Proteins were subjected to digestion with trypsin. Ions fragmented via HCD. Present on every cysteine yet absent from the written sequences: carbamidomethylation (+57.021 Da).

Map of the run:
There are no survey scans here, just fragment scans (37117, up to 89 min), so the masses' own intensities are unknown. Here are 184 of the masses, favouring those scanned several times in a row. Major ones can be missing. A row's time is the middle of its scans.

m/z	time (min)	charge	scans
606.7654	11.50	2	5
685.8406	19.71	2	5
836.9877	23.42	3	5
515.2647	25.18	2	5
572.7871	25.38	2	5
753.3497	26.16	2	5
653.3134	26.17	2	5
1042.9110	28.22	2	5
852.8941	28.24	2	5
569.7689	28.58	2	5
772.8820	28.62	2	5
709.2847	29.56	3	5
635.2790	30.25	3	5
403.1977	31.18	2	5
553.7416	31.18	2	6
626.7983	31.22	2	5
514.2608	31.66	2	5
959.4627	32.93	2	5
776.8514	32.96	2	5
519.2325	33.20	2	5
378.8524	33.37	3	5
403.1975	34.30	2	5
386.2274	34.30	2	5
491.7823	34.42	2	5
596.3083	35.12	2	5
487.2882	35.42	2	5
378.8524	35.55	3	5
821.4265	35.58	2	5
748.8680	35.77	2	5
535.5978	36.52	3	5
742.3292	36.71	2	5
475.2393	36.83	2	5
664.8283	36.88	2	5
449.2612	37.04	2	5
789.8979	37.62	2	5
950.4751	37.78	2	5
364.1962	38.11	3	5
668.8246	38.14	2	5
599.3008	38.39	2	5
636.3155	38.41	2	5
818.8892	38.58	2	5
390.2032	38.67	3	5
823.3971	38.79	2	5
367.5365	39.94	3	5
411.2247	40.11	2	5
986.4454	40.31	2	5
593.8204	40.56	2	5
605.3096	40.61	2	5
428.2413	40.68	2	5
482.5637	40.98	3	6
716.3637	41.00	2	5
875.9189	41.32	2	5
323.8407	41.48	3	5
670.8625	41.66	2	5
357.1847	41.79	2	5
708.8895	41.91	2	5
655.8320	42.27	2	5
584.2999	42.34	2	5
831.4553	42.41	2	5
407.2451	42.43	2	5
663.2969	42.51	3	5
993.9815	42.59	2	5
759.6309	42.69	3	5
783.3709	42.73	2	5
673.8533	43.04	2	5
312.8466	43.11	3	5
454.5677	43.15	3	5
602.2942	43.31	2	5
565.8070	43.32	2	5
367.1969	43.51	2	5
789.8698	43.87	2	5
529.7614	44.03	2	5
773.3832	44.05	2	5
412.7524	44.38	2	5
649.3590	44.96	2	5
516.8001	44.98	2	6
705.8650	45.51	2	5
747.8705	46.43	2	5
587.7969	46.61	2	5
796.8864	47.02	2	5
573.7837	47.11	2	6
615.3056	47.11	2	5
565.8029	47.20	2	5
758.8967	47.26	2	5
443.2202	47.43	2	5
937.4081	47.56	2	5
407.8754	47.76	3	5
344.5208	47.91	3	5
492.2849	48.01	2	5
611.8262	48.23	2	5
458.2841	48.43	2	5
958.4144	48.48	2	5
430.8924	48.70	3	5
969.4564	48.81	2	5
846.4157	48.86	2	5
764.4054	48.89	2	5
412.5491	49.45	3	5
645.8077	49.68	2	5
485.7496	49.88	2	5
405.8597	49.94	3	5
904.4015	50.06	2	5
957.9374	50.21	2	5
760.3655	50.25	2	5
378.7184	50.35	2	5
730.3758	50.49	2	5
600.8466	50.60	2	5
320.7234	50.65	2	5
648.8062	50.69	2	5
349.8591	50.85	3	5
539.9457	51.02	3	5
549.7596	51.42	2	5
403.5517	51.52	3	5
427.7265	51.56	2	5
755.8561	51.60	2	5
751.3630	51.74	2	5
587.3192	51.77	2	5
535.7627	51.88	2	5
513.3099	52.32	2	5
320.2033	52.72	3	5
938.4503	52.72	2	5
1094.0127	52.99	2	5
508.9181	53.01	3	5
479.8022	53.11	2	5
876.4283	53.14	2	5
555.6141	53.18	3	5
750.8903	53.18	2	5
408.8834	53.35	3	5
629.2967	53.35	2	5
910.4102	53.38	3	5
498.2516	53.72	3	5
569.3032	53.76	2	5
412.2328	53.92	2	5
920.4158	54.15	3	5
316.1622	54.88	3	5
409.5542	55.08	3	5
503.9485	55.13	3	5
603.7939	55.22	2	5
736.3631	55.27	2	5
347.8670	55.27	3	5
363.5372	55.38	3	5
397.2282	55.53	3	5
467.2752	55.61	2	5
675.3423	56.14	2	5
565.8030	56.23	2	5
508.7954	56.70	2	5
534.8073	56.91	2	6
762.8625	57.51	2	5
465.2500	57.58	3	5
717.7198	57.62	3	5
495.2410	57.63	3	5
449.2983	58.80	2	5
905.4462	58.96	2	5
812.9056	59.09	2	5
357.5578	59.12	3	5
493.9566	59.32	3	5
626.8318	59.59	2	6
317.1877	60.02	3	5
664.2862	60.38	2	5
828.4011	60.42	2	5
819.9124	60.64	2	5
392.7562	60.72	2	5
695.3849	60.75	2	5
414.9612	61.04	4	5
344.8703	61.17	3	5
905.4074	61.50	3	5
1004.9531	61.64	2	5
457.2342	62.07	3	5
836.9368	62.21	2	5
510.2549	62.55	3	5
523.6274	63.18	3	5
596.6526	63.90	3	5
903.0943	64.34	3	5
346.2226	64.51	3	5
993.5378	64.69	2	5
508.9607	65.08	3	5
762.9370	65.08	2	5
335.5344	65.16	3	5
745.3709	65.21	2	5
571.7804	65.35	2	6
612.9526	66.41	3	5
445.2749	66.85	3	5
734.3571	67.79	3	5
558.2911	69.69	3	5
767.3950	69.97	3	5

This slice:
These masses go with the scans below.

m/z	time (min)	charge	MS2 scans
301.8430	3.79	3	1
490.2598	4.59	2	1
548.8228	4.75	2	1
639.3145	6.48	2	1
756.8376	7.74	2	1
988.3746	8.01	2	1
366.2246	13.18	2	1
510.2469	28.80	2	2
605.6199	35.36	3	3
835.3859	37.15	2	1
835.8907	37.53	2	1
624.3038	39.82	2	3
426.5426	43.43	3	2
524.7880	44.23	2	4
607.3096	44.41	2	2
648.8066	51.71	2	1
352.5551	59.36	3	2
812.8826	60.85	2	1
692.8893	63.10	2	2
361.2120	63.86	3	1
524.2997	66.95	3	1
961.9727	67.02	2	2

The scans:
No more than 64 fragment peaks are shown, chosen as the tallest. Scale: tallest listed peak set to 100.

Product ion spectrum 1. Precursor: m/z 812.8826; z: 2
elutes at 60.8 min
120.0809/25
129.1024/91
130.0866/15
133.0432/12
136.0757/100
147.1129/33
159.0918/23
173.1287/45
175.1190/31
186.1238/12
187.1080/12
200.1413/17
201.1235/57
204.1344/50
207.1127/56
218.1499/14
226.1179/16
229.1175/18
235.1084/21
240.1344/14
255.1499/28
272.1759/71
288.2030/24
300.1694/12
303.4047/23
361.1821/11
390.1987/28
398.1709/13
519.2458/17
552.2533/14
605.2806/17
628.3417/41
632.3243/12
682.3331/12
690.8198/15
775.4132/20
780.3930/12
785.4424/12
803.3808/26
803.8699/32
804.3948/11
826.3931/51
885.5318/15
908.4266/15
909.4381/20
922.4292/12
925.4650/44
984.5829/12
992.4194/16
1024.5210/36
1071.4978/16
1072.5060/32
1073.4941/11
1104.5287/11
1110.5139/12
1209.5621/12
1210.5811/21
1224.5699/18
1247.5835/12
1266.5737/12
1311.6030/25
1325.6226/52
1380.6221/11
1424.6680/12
Identified fragments: -
Match: no reliable match

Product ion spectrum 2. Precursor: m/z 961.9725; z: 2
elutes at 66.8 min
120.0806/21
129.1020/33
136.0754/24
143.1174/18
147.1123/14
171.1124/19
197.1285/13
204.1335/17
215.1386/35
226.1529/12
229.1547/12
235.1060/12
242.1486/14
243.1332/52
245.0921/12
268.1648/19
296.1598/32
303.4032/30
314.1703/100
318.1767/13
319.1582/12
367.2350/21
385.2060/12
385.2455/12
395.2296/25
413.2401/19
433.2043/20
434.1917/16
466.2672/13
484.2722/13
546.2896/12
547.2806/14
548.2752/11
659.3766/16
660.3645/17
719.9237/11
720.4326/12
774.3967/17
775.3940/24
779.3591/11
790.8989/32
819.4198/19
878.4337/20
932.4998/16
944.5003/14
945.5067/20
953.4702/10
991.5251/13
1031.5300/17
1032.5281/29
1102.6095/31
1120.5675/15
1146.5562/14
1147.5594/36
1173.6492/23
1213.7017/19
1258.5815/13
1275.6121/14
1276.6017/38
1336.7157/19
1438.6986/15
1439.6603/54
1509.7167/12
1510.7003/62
Identified fragments: 147.1123 (y1 +K), 204.1335 (y2 +G), 319.1582 (y3 +N[+0.9840]), 434.1917 (y4 +D), 547.2806 (y5 +L), 660.3645 (y6 +L), 775.3940 (y7 +D), 945.5067 (y9 +GI), 1032.5281 (y10 +S), 1147.5594 (y11 +D), 1276.6017 (y12 +E), 1439.6603 (y13 +Y), 1510.7003 (y14 +A), 243.1332 (b2 +EL), 314.1703 (b3 +A), 413.2401 (b4 +V), 484.2722 (b5 +A), 129.1020 (y1-H2O), 1258.5815 (y12-H2O), 296.1598 (b3-H2O), 395.2296 (b4-H2O), 466.2672 (b5-H2O), 215.1386 (a2), 385.2455 (a4), 953.4702 (parent-NH3^2), 143.1174 (internal AV-CO), 171.1124 (internal AV), 136.0754 (immonium Y)
Match: ELAVAYEDSGIDLLDN[+0.9840]GK (moderate, 80%) or other (very weak, 20%)

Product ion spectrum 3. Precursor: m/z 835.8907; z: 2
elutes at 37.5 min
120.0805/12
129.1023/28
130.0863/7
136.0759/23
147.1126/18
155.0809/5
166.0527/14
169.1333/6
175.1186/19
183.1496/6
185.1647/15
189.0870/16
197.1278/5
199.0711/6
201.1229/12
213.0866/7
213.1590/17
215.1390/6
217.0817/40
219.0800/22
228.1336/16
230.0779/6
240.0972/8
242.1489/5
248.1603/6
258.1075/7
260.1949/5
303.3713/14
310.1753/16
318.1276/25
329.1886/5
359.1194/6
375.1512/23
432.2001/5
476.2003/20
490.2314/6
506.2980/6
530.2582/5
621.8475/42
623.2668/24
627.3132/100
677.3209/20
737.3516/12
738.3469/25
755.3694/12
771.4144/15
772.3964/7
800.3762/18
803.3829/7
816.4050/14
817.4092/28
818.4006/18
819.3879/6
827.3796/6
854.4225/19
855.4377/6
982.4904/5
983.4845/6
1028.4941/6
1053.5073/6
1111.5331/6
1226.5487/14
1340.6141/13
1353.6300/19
Identified fragments: 147.1126 (y1 +K), 310.1753 (y2 +Y), 530.2582 (y4 +GY), 627.3132 (y5 +P), 755.3694 (y6 +Q), 983.4845 (y8 +EV), 1111.5331 (y9 +Q), 1226.5487 (y10 +D), 1340.6141 (y11 +N), 217.0817 (b2 +SE), 129.1023 (y1-H2O), 130.0863 (y1-NH3), 738.3469 (y6-NH3), 199.0711 (b2-H2O), 189.0870 (a2), 136.0759 (immonium Y)
Match: SELNDQEVQPGYYK selected as M+1 (weak, 50%) or SELNDEQVQPGYYK selected as M+1 (weak, 45%)
More than one peptide fits the precursor and some of the fragments.

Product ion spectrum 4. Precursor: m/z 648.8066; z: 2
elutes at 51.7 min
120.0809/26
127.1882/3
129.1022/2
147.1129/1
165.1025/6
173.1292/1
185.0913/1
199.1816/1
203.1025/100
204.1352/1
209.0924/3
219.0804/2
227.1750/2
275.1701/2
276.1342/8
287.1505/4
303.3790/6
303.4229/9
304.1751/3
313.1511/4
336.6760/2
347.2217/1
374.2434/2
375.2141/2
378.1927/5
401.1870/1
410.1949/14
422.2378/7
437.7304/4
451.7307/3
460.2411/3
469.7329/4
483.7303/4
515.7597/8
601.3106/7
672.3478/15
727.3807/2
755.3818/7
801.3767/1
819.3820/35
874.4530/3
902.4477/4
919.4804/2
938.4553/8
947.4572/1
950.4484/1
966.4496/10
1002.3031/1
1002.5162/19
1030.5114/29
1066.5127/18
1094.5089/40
Identified fragments: 203.1025 (y2 +PS), 304.1751 (b2 +FR), 375.2141 (b3 +A), 601.3106 (b5 +PE), 672.3478 (b6 +A), 336.6760 (b6^2), 819.3820 (b7 +M[+15.9949]), 410.1949 (b7^2), 966.4496 (b8 +F), 483.7303 (b8^2), 1094.5089 (b9 +Q), 185.0913 (y2-H2O), 313.1511 (y3-H2O), 287.1505 (b2-NH3), 755.3818 (b7-CH4SO), 801.3767 (b7-H2O), 401.1870 (b7-H2O^2), 902.4477 (b8-CH4SO), 1030.5114 (b9-CH4SO), 347.2217 (a3), 938.4553 (a8), 1066.5127 (a9), 219.0804 (internal AM[+15.9949]), 276.1342 (internal FQ), 120.0809 (immonium F)
Match: FRAPEAM[+15.9949]FQPS (very strong, 99%)

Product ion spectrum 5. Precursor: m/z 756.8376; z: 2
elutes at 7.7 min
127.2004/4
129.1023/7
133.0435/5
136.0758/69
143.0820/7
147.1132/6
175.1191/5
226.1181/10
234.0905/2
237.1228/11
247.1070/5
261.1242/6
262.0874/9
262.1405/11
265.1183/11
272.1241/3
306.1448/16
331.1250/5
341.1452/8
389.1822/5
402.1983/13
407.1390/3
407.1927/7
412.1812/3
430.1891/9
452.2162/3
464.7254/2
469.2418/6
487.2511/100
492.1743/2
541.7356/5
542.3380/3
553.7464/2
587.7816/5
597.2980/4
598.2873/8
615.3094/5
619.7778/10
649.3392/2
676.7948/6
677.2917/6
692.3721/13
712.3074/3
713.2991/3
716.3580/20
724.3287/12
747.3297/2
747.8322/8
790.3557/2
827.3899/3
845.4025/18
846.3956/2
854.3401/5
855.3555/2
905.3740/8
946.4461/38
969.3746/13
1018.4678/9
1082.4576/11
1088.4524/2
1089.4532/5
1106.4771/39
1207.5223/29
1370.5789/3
Identified fragments: 147.1132 (y1 +K), 262.1405 (y2 +D), 487.2511 (y4 +PQ), 615.3094 (y5 +Q), 716.3580 (y6 +T), 845.4025 (y7 +E), 946.4461 (y8 +T), 1106.4771 (y9 +C), 553.7464 (y9^2), 1207.5223 (y10 +T), 1370.5789 (y11 +Y), 143.0820 (b2 +AA), 306.1448 (b3 +Y), 407.1927 (b4 +T), 129.1023 (y1-H2O), 469.2418 (y4-H2O), 597.2980 (y5-H2O), 598.2873 (y5-NH3), 827.3899 (y7-H2O), 464.7254 (y8-H2O^2), 1089.4532 (y9-NH3), 676.7948 (y11-H2O^2), 677.2917 (y11-NH3^2), 712.3074 (y12-H2O^2), 389.1822 (b4-H2O), 747.8322 (parent-H2O^2), 226.1181 (internal QP), 234.0905 (internal TC-CO), 237.1228 (internal YT-CO), 247.1070 (internal YT-H2O), 262.0874 (internal TC), 265.1183 (internal YT), 341.1452 (internal PQD), 492.1743 (internal TCTE), 133.0435 (immonium C(cam)), 136.0758 (immonium Y)
Match: AAYTCTETQPQDK (very strong, 99%)

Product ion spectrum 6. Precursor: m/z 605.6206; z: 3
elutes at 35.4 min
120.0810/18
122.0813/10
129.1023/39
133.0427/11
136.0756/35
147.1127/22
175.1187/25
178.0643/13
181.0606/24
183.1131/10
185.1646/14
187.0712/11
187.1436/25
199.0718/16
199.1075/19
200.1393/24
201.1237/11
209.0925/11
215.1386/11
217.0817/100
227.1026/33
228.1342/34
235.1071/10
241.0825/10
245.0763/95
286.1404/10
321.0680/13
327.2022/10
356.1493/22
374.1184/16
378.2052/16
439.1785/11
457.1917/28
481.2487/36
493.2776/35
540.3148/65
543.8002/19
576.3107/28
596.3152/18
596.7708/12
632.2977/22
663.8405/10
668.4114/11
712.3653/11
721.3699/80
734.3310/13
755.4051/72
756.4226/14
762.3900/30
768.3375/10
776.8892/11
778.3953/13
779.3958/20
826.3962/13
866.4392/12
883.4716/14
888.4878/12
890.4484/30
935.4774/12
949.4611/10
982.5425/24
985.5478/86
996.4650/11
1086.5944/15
Identified fragments: 147.1127 (y1 +K), 540.3148 (y5), 668.4114 (y6 +K), 888.4878 (y8 +GY), 985.5478 (y9 +P), 493.2776 (y9^2), 1086.5944 (y10 +T), 543.8002 (y10^2), 721.3699 (y13^2 +PEE), 481.2487 (y13^3), 245.0763 (b2 +DE), 374.1184 (b3 +E), 129.1023 (y1-H2O), 663.8405 (y12-H2O^2), 712.3653 (y13-H2O^2), 776.8892 (y14-H2O^2), 217.0817 (a2), 199.1075 (internal TP), 209.0925 (internal EP-H2O), 227.1026 (internal EP), 457.1917 (internal PEET), 136.0756 (immonium Y)
Match: DEEPEETPGYKPPAQK (very strong, 99%)

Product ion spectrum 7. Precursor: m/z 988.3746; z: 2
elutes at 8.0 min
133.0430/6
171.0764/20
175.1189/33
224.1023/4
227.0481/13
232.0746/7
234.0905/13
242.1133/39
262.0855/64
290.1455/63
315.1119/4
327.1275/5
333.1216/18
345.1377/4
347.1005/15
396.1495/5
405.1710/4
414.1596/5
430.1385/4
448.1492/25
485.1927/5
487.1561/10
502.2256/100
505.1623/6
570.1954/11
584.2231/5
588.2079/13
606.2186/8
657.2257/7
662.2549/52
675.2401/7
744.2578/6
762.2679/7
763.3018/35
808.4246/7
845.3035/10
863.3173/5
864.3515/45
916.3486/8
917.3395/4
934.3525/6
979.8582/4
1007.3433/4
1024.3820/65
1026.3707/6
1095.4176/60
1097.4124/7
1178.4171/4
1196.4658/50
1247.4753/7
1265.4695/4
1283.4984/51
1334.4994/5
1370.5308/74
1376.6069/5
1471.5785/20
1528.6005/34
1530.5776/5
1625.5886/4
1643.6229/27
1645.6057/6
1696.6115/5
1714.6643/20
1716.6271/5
Identified fragments: 175.1189 (y1 +R), 290.1455 (y2 +D), 405.1710 (y3 +D), 502.2256 (y4 +P), 662.2549 (y5 +C), 763.3018 (y6 +T), 864.3515 (y7 +T), 1024.3820 (y8 +C), 1095.4176 (y9 +A), 1196.4658 (y10 +T), 1283.4984 (y11 +S), 1370.5308 (y12 +S), 1471.5785 (y13 +T), 1528.6005 (y14 +G), 1643.6229 (y15 +D), 1714.6643 (y16 +A), 262.0855 (b2 +TC), 333.1216 (b3 +A), 448.1492 (b4 +D), 606.2186 (b6 +GT), 315.1119 (b3-H2O), 430.1385 (b4-H2O), 487.1561 (b5-H2O), 588.2079 (b6-H2O), 675.2401 (b7-H2O), 762.2679 (b8-H2O), 863.3173 (b9-H2O), 934.3525 (b10-H2O), 234.0905 (a2), 979.8582 (parent-NH3^2), 232.0746 (internal CA), 345.1377 (internal ADGT), 347.1005 (internal CAD), 133.0430 (immonium C(cam))
Match: TCADGTSSTACTTCPDDR (very strong, 99%)

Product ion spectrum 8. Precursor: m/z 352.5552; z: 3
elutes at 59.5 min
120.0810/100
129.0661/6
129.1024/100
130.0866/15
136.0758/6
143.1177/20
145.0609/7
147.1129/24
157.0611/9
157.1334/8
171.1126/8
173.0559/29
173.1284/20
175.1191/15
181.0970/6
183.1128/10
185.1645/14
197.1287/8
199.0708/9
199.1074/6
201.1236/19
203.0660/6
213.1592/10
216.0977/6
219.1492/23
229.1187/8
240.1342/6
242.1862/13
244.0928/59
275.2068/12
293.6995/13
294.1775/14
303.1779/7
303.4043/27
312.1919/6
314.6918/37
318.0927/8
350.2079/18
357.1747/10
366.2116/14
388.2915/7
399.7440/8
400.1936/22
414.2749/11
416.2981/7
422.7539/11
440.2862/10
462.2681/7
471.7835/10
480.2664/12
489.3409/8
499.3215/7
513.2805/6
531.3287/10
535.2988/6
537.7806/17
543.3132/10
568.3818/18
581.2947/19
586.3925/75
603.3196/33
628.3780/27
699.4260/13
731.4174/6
Identified fragments: 147.1129 (y1 +K), 275.2068 (y2 +K), 388.2915 (y3 +I), 489.3409 (y4 +T), 586.3925 (y5 +P), 293.6995 (y5^2), 414.2749 (y8^2 +GAL), 471.7835 (y9^2 +D), 229.1187 (b2 +ID), 357.1747 (b4 +GA), 129.1024 (y1-H2O), 130.0866 (y1-NH3), 568.3818 (y5-H2O), 201.1236 (a2), 244.0928 (internal DGA), 312.1919 (internal LPT), 440.2862 (internal PTIK)
Match: IDGALPTIKK (very strong, 99%)

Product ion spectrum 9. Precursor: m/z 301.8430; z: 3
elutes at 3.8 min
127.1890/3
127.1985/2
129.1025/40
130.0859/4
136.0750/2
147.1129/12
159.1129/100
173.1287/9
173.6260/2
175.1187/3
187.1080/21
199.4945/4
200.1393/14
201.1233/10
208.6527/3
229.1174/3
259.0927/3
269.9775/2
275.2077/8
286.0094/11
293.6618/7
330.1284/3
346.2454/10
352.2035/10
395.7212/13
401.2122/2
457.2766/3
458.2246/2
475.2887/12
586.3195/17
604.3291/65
Identified fragments: 147.1129 (y1 +K), 275.2077 (y2 +K), 346.2454 (y3 +A), 173.6260 (y3^2), 475.2887 (y4 +E), 604.3291 (y5 +E), 352.2035 (y6^2 +V), 395.7212 (y7^2 +S), 201.1233 (b2 +LS), 129.1025 (y1-H2O), 130.0859 (y1-NH3), 457.2766 (y4-H2O), 586.3195 (y5-H2O), 293.6618 (y5-H2O^2), 173.1287 (a2), 159.1129 (internal SV-CO), 187.1080 (internal SV), 200.1393 (internal AK), 229.1174 (internal VE), 259.0927 (internal EE), 330.1284 (internal EEA), 458.2246 (internal EEAK)
Match: LSVEEAKK (very strong, 99%)

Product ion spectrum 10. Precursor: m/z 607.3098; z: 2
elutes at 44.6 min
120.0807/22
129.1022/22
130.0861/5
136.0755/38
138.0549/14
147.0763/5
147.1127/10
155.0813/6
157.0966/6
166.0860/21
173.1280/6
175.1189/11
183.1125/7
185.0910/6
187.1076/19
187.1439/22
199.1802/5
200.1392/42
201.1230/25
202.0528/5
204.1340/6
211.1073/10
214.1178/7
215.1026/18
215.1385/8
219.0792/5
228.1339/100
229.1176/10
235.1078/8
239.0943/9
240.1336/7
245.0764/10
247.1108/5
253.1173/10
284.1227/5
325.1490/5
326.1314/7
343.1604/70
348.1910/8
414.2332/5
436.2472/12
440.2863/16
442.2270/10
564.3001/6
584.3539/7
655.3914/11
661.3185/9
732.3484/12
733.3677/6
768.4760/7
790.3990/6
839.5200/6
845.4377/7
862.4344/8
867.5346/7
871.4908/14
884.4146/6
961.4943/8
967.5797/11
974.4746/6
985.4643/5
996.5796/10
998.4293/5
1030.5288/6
Identified fragments: 175.1189 (y1 +R), 661.3185 (y5), 732.3484 (y6 +A), 845.4377 (y7 +L), 974.4746 (y8 +E), 240.1336 (b2 +[-17.0265]-QK)
Match: [-17.0265]-QKELADLEER (strong, 90%)

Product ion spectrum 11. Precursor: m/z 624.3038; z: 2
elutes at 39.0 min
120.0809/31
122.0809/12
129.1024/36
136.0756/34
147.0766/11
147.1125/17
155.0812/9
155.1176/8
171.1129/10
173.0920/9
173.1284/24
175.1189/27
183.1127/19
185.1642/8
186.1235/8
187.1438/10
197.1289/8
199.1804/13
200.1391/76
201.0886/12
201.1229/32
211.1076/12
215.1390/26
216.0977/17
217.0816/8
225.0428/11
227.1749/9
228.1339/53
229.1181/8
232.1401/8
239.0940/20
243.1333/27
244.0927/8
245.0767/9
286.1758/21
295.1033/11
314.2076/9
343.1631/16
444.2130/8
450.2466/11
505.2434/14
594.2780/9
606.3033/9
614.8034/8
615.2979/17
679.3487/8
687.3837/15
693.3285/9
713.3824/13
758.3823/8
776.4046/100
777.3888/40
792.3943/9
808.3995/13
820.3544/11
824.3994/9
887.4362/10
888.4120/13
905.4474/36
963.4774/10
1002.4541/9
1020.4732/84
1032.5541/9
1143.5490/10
Identified fragments: 175.1189 (y1 +R), 232.1401 (y2 +G), 450.2466 (y4 +FA), 679.3487 (y6 +TQ), 776.4046 (y7 +P), 905.4474 (y8 +E), 1020.4732 (y9 +D), 228.1339 (b2 +NL), 343.1631 (b3 +D), 887.4362 (y8-H2O), 888.4120 (y8-NH3), 1002.4541 (y9-H2O), 211.1076 (b2-NH3), 200.1391 (a2), 615.2979 (parent-H2O^2), 201.1229 (internal LD-CO), 217.0816 (internal DE-CO), 229.1181 (internal LD), 245.0767 (internal DE), 120.0809 (immonium F)
Match: NLDEPTQFAGR (very strong, 99%)

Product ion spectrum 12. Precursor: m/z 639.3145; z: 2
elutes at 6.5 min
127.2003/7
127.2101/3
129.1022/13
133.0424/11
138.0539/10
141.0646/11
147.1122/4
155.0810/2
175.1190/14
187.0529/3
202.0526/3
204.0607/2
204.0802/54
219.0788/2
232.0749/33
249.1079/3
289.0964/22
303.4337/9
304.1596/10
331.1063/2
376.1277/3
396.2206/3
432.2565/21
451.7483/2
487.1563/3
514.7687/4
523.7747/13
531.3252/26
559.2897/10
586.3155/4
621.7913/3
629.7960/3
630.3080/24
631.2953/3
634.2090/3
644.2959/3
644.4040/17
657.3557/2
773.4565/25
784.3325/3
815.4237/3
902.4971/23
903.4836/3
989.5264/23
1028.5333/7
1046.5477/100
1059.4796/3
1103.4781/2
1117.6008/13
Identified fragments: 175.1190 (y1 +R), 304.1596 (y2 +E), 432.2565 (y3 +K), 531.3252 (y4 +V), 644.4040 (y5 +I), 773.4565 (y6 +E), 902.4971 (y7 +E), 451.7483 (y7^2), 989.5264 (y8 +S), 1046.5477 (y9 +G), 523.7747 (y9^2), 1117.6008 (y10 +A), 559.2897 (y10^2), 232.0749 (b2 +CA), 289.0964 (b3 +G), 376.1277 (b4 +S), 634.2090 (b6 +EE), 1028.5333 (y9-H2O), 514.7687 (y9-H2O^2), 487.1563 (b5-H2O), 133.0424 (a1), 204.0802 (a2), 630.3080 (parent-H2O^2)
Match: CAGSEEIVKER (very strong, 99%)

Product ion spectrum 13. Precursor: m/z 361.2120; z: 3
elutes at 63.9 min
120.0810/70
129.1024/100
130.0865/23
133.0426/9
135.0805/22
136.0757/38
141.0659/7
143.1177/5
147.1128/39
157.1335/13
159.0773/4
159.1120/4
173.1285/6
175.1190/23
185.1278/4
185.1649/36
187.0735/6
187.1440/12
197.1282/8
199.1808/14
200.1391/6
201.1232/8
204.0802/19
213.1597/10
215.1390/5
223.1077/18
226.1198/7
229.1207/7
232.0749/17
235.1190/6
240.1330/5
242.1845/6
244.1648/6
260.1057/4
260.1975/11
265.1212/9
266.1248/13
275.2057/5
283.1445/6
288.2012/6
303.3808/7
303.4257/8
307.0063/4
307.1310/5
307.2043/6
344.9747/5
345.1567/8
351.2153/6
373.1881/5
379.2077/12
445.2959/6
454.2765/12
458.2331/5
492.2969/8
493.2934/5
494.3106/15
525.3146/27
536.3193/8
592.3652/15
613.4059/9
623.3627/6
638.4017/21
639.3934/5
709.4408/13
Identified fragments: 147.1128 (y1 +K), 260.1975 (y2 +L), 454.2765 (y4 +GH), 525.3146 (y5 +A), 638.4017 (y6 +I), 709.4408 (y7 +A), 213.1597 (b2 +LV), 373.1881 (b3 +C), 129.1024 (y1-H2O), 130.0865 (y1-NH3), 242.1845 (y2-H2O), 185.1649 (a2), 266.1248 (internal AGH), 345.1567 (internal CAI), 379.2077 (internal IAGH), 133.0426 (immonium C(cam))
Match: LVCAIAGHLK (very strong, 99%)

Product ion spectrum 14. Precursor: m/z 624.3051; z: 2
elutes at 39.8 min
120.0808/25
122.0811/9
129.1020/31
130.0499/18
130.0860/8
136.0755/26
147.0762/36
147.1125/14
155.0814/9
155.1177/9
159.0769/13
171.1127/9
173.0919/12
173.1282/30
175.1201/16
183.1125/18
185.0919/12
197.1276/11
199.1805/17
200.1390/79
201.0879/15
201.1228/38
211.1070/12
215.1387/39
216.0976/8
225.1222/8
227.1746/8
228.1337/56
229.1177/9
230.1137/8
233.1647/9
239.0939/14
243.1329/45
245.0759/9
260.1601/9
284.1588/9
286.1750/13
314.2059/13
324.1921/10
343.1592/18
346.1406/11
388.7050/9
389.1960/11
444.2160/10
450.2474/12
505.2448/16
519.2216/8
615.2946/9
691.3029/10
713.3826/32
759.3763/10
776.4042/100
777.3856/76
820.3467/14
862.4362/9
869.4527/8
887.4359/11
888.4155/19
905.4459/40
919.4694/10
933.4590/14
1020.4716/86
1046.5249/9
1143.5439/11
Same precursor as scan 11. Shared peaks include scan 11's b2, b3, y1, y4, y7, y8 and y9.
Identified fragments: 175.1201 (y1 +R), 450.2474 (y4 +FAG), 776.4042 (y7 +PTQ), 388.7050 (y7^2), 905.4459 (y8 +E), 1020.4716 (y9 +D), 228.1337 (b2 +NL), 343.1592 (b3 +D), 759.3763 (y7-NH3), 887.4359 (y8-H2O), 888.4155 (y8-NH3), 211.1070 (b2-NH3), 200.1390 (a2), 615.2946 (parent-H2O^2), 120.0808 (immonium F)
Match: NLDEPTQFAGR (very strong, 99%)

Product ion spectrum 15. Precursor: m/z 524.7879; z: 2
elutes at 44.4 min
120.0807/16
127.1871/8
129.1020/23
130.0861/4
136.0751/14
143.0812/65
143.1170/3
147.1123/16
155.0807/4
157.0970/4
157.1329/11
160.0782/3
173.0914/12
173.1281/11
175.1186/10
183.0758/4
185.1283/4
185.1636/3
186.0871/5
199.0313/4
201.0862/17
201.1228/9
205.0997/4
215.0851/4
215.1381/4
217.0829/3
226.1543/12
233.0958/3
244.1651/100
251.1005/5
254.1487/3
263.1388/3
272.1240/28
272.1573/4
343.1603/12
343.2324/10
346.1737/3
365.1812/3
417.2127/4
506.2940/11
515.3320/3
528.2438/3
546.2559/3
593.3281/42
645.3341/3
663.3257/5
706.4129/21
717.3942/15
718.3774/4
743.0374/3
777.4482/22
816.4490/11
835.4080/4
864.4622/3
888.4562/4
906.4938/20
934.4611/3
Identified fragments: 147.1123 (y1 +K), 244.1651 (y2 +P), 343.2324 (y3 +V), 506.2940 (y4 +Y), 593.3281 (y5 +S), 706.4129 (y6 +I), 777.4482 (y7 +A), 906.4938 (y8 +E), 143.0812 (b2 +AA), 272.1240 (b3 +E), 343.1603 (b4 +A), 129.1020 (y1-H2O), 130.0861 (y1-NH3), 226.1543 (y2-H2O), 157.1329 (internal AI-CO), 173.0914 (internal AE-CO), 173.1281 (internal IS-CO), 183.0758 (internal AE-H2O), 185.1283 (internal AI), 201.0862 (internal AE), 201.1228 (internal IS), 251.1005 (internal SY), 254.1487 (internal AIS-H2O), 263.1388 (internal YV), 272.1573 (internal AIS), 136.0751 (immonium Y)
Match: AAEAISYVPK (very strong, 99%)

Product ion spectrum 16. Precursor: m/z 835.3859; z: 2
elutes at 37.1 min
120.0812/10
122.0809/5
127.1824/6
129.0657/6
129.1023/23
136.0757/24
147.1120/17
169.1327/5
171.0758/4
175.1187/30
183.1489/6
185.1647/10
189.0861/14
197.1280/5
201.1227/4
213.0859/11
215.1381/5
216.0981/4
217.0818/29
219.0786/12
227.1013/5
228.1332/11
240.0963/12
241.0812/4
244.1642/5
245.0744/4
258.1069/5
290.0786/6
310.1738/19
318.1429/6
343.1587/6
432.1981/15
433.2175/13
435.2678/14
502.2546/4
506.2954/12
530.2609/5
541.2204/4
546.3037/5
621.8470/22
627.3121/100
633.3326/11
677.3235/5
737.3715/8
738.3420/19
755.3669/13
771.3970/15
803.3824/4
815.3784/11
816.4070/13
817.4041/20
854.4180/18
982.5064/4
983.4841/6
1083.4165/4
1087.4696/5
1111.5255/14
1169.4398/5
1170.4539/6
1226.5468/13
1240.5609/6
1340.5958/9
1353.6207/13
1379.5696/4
Identified fragments: 147.1120 (y1 +K), 310.1738 (y2 +Y), 530.2609 (y4 +GY), 627.3121 (y5 +P), 755.3669 (y6 +Q), 982.5064 (y8 +QV), 1111.5255 (y9 +E), 1226.5468 (y10 +D), 1340.5958 (y11 +N), 217.0818 (b2 +SE), 129.1023 (y1-H2O), 738.3420 (y6-NH3), 541.2204 (b5-H2O), 189.0861 (a2), 318.1429 (internal PGY), 343.1587 (internal LND), 136.0757 (immonium Y)
Match: SELNDEQVQPGYYK (strong, 85%) or other (very weak, 15%)

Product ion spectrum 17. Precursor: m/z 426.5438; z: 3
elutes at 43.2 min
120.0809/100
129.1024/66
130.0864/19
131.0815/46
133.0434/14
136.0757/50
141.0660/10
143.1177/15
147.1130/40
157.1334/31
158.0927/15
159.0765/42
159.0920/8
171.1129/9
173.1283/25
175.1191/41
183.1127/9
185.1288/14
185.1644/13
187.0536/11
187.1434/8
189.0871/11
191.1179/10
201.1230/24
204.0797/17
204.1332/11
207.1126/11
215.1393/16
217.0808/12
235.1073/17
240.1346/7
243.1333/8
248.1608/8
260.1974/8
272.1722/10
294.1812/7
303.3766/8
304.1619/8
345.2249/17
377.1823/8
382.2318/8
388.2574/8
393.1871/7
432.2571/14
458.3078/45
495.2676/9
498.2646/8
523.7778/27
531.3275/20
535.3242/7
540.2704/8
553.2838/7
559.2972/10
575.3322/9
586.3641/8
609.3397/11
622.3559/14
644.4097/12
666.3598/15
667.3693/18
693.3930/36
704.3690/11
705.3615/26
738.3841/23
The same neutral mass as scan 12, at another charge, but 37 min later. Shared peaks include that scan's y1, y2, y3, y4, y5, y9^2 and y10^2.
Identified fragments: 175.1191 (y1 +R), 304.1619 (y2 +E), 432.2571 (y3 +K), 531.3275 (y4 +V), 644.4097 (y5 +I), 495.2676 (y8^2 +SEE), 523.7778 (y9^2 +G), 559.2972 (y10^2 +A), 158.0927 (y1-NH3), 133.0434 (a1), 204.0797 (a2)
Match: CAGSEEIVKER (very strong, 99%)

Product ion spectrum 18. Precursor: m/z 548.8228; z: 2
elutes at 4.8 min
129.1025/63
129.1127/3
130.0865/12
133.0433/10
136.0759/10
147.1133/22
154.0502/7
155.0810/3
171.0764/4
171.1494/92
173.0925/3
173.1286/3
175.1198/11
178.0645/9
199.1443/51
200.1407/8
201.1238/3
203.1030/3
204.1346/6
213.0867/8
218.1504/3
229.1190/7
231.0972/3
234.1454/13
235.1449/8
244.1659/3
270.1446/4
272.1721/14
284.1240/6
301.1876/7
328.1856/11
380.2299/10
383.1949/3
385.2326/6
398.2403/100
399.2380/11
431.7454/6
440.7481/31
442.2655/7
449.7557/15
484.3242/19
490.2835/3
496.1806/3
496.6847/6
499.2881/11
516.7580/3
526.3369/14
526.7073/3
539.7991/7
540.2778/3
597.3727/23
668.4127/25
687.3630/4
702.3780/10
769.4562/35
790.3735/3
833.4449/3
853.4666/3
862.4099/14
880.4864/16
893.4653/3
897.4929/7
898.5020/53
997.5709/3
Identified fragments: 147.1133 (y1 +K), 204.1346 (y2 +G), 301.1876 (y3 +P), 398.2403 (y4 +P), 526.3369 (y5 +K), 597.3727 (y6 +A), 668.4127 (y7 +A), 769.4562 (y8 +T), 385.2326 (y8^2), 898.5020 (y9 +E), 449.7557 (y9^2), 997.5709 (y10 +V), 499.2881 (y10^2), 199.1443 (b2 +VV), 328.1856 (b3 +E), 129.1025 (y1-H2O), 130.0865 (y1-NH3), 380.2299 (y4-H2O), 880.4864 (y9-H2O), 440.7481 (y9-H2O^2), 490.2835 (y10-H2O^2), 171.1494 (a2), 155.0810 (internal PG), 173.0925 (internal TA), 200.1407 (internal AK), 201.1238 (internal VE-CO), 203.1030 (internal ET-CO), 213.0867 (internal ET-H2O), 229.1190 (internal VE), 231.0972 (internal ET)
Match: VVETAAKPPGK (very strong, 99%)

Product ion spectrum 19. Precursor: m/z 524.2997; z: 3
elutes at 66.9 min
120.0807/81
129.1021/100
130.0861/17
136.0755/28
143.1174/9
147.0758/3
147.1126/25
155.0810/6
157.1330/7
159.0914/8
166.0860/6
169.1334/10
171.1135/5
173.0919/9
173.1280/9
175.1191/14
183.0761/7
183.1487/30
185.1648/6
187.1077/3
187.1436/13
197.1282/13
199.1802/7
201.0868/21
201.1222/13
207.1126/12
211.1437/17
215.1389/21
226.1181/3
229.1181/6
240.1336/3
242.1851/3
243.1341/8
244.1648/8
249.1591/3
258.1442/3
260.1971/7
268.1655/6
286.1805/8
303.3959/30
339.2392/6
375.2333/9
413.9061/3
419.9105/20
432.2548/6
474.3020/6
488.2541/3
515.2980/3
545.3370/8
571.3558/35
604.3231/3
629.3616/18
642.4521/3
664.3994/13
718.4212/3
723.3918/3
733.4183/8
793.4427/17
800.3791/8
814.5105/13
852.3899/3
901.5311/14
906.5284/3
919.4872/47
Identified fragments: 147.1126 (y1 +K), 268.1655 (y4^2 +FLQ), 919.4872 (y8), 629.3616 (y11^2 +PIK), 419.9105 (y11^3), 201.0868 (b2 +EA), 375.2333 (b7^2), 129.1021 (y1-H2O), 130.0861 (y1-NH3), 258.1442 (y2-NH3), 183.0761 (b2-H2O), 173.0919 (a2), 339.2392 (internal PIK), 120.0807 (immonium F)
Match: EAIPIKPSAEFLQK (strong, 90%)

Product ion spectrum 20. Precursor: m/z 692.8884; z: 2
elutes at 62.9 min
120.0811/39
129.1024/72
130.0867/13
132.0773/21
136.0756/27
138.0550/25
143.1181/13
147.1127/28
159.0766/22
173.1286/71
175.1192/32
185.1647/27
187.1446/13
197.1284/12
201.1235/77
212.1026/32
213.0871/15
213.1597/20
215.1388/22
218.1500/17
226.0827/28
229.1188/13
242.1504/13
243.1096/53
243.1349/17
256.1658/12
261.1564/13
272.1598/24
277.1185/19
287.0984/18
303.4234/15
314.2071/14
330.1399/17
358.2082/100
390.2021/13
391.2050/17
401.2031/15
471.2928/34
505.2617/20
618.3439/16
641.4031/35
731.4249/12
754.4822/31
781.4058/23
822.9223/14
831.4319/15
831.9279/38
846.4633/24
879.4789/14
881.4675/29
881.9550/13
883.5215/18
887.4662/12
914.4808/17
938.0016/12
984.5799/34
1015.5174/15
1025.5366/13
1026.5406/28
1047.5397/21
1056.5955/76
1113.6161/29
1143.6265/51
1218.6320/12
Identified fragments: 147.1127 (y1 +K), 261.1564 (y2 +N), 358.2082 (y3 +P), 471.2928 (y4 +L), 641.4031 (y6 +GI), 754.4822 (y7 +I), 883.5215 (y8 +E), 984.5799 (y9 +T), 1113.6161 (y10 +E), 159.0766 (b2 +TG), 272.1598 (b3 +L), 401.2031 (b4 +E), 914.4808 (b9), 129.1024 (y1-H2O), 130.0867 (y1-NH3)
Match: TGLETEIGILPNK (very strong, 99%)
Probable co-eluting peptide: NQSPIDLITGEAK [z=2] - 218.1500 (y2), 243.1096 (b2), 330.1399 (b3), 505.2617 (y5), 618.3439 (y6), 731.4249 (y7), 881.4675 (b8), 1056.5955 (y10), 1143.6265 (y11)

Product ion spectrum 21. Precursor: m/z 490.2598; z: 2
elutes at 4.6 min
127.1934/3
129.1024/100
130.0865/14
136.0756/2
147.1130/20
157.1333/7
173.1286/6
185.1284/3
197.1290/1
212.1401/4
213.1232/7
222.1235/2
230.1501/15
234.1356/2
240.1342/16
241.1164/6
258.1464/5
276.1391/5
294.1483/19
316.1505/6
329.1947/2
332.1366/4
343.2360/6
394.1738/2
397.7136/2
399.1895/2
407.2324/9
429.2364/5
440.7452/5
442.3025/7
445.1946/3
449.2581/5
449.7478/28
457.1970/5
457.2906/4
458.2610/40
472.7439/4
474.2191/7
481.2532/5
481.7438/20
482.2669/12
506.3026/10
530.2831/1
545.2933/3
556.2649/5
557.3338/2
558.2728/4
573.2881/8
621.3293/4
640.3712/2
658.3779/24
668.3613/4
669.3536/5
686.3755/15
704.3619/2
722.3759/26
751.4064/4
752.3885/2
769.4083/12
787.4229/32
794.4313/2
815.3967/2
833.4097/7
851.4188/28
Identified fragments: 147.1130 (y1 +K), 294.1483 (y2 +M[+15.9949]), 407.2324 (y3 +L), 506.3026 (y4 +V), 621.3293 (y5 +D), 722.3759 (y6 +T), 851.4188 (y7 +E), 258.1464 (b2 +KE), 474.2191 (b4 +TD), 573.2881 (b5 +V), 686.3755 (b6 +L), 833.4097 (b7 +M[+15.9949]), 129.1024 (y1-H2O), 130.0865 (y1-NH3), 276.1391 (y2-H2O), 343.2360 (y3-CH4SO), 442.3025 (y4-CH4SO), 557.3338 (y5-CH4SO), 704.3619 (y6-H2O), 787.4229 (y7-CH4SO), 240.1342 (b2-H2O), 241.1164 (b2-NH3), 457.1970 (b4-NH3), 556.2649 (b5-NH3), 668.3613 (b6-H2O), 769.4083 (b7-CH4SO), 815.3967 (b7-H2O), 230.1501 (a2), 545.2933 (a5), 658.3779 (a6), 458.2610 (parent-CH4SO^2), 481.2532 (parent-H2O^2), 481.7438 (parent-NH3^2), 316.1505 (internal TDV), 429.2364 (internal TDVL), 445.1946 (internal ETDV)
Match: KETDVLM[+15.9949]K (very strong, 99%)

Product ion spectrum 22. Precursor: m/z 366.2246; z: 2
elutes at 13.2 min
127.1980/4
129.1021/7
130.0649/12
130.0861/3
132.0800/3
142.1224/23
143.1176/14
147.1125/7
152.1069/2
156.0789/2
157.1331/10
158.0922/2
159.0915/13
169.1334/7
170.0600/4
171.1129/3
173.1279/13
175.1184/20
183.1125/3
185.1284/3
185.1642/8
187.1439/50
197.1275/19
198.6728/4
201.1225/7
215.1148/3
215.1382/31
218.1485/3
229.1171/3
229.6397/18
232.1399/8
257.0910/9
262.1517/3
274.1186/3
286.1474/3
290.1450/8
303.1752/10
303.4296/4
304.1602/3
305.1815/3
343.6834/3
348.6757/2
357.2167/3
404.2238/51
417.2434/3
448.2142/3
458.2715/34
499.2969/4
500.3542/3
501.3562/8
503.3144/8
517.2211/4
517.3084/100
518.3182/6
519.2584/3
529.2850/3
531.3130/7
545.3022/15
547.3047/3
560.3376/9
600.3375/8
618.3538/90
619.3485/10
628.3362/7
Identified fragments: 175.1184 (y1 +R), 232.1399 (y2 +G), 303.1752 (y3 +A), 404.2238 (y4 +T), 517.3084 (y5 +L), 618.3538 (y6 +T), 215.1382 (b2 +IT), 158.0922 (y1-NH3), 215.1148 (y2-NH3), 286.1474 (y3-NH3), 499.2969 (y5-H2O), 197.1275 (b2-H2O), 187.1439 (a2), 357.2167 (parent-H2O^2)
Match: ITLTAGR (very strong, 99%)

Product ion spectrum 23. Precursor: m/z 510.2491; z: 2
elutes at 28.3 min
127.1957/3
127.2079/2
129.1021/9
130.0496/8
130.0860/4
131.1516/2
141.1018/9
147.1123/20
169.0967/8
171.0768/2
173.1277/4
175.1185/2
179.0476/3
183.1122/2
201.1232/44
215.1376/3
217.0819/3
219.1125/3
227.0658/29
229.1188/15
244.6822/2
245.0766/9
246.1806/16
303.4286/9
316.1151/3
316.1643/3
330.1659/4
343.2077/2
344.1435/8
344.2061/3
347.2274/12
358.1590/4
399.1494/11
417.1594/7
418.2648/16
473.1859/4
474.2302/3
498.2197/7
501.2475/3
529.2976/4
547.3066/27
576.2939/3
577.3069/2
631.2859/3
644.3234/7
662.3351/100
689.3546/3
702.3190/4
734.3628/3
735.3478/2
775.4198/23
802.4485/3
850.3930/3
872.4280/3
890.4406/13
Identified fragments: 147.1123 (y1 +K), 246.1806 (y2 +V), 347.2274 (y3 +T), 418.2648 (y4 +A), 547.3066 (y5 +E), 662.3351 (y6 +D), 775.4198 (y7 +L), 890.4406 (y8 +D), 130.0496 (b1 +[+42.0106]-S), 245.0766 (b2 +D), 358.1590 (b3 +L), 473.1859 (b4 +D), 129.1021 (y1-H2O), 130.0860 (y1-NH3), 201.1232 (y4-NH3^2), 529.2976 (y5-H2O), 644.3234 (y6-H2O), 872.4280 (y8-H2O), 227.0658 (b2-H2O), 217.0819 (a2), 330.1659 (a3), 229.1188 (internal DL), 316.1151 (internal DEA), 344.1435 (internal DLD), 417.1594 (internal DEAT)
Match: [+42.0106]-SDLDEATVK (very strong, 99%)

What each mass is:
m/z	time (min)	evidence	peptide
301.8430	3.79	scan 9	LSVEEAKK
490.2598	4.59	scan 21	KETDVLM[+15.9949]K
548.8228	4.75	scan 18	VVETAAKPPGK
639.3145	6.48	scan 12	CAGSEEIVKER
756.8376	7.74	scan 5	AAYTCTETQPQDK
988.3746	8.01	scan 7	TCADGTSSTACTTCPDDR
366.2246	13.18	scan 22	ITLTAGR
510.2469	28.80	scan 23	[+42.0106]-SDLDEATVK
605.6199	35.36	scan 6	DEEPEETPGYKPPAQK
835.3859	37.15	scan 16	SELNDEQVQPGYYK
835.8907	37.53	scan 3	SELNDQEVQPGYYK selected as M+1 (uncertain)
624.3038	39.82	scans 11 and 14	NLDEPTQFAGR
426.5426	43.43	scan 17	CAGSEEIVKER
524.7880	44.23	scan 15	AAEAISYVPK
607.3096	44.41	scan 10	[-17.0265]-QKELADLEER
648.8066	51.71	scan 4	FRAPEAM[+15.9949]FQPS
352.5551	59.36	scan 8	IDGALPTIKK
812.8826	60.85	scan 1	no label
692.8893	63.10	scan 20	TGLETEIGILPNK
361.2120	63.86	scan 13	LVCAIAGHLK
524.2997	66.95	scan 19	EAIPIKPSAEFLQK
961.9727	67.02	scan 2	ELAVAYEDSGIDLLDN[+0.9840]GK (uncertain)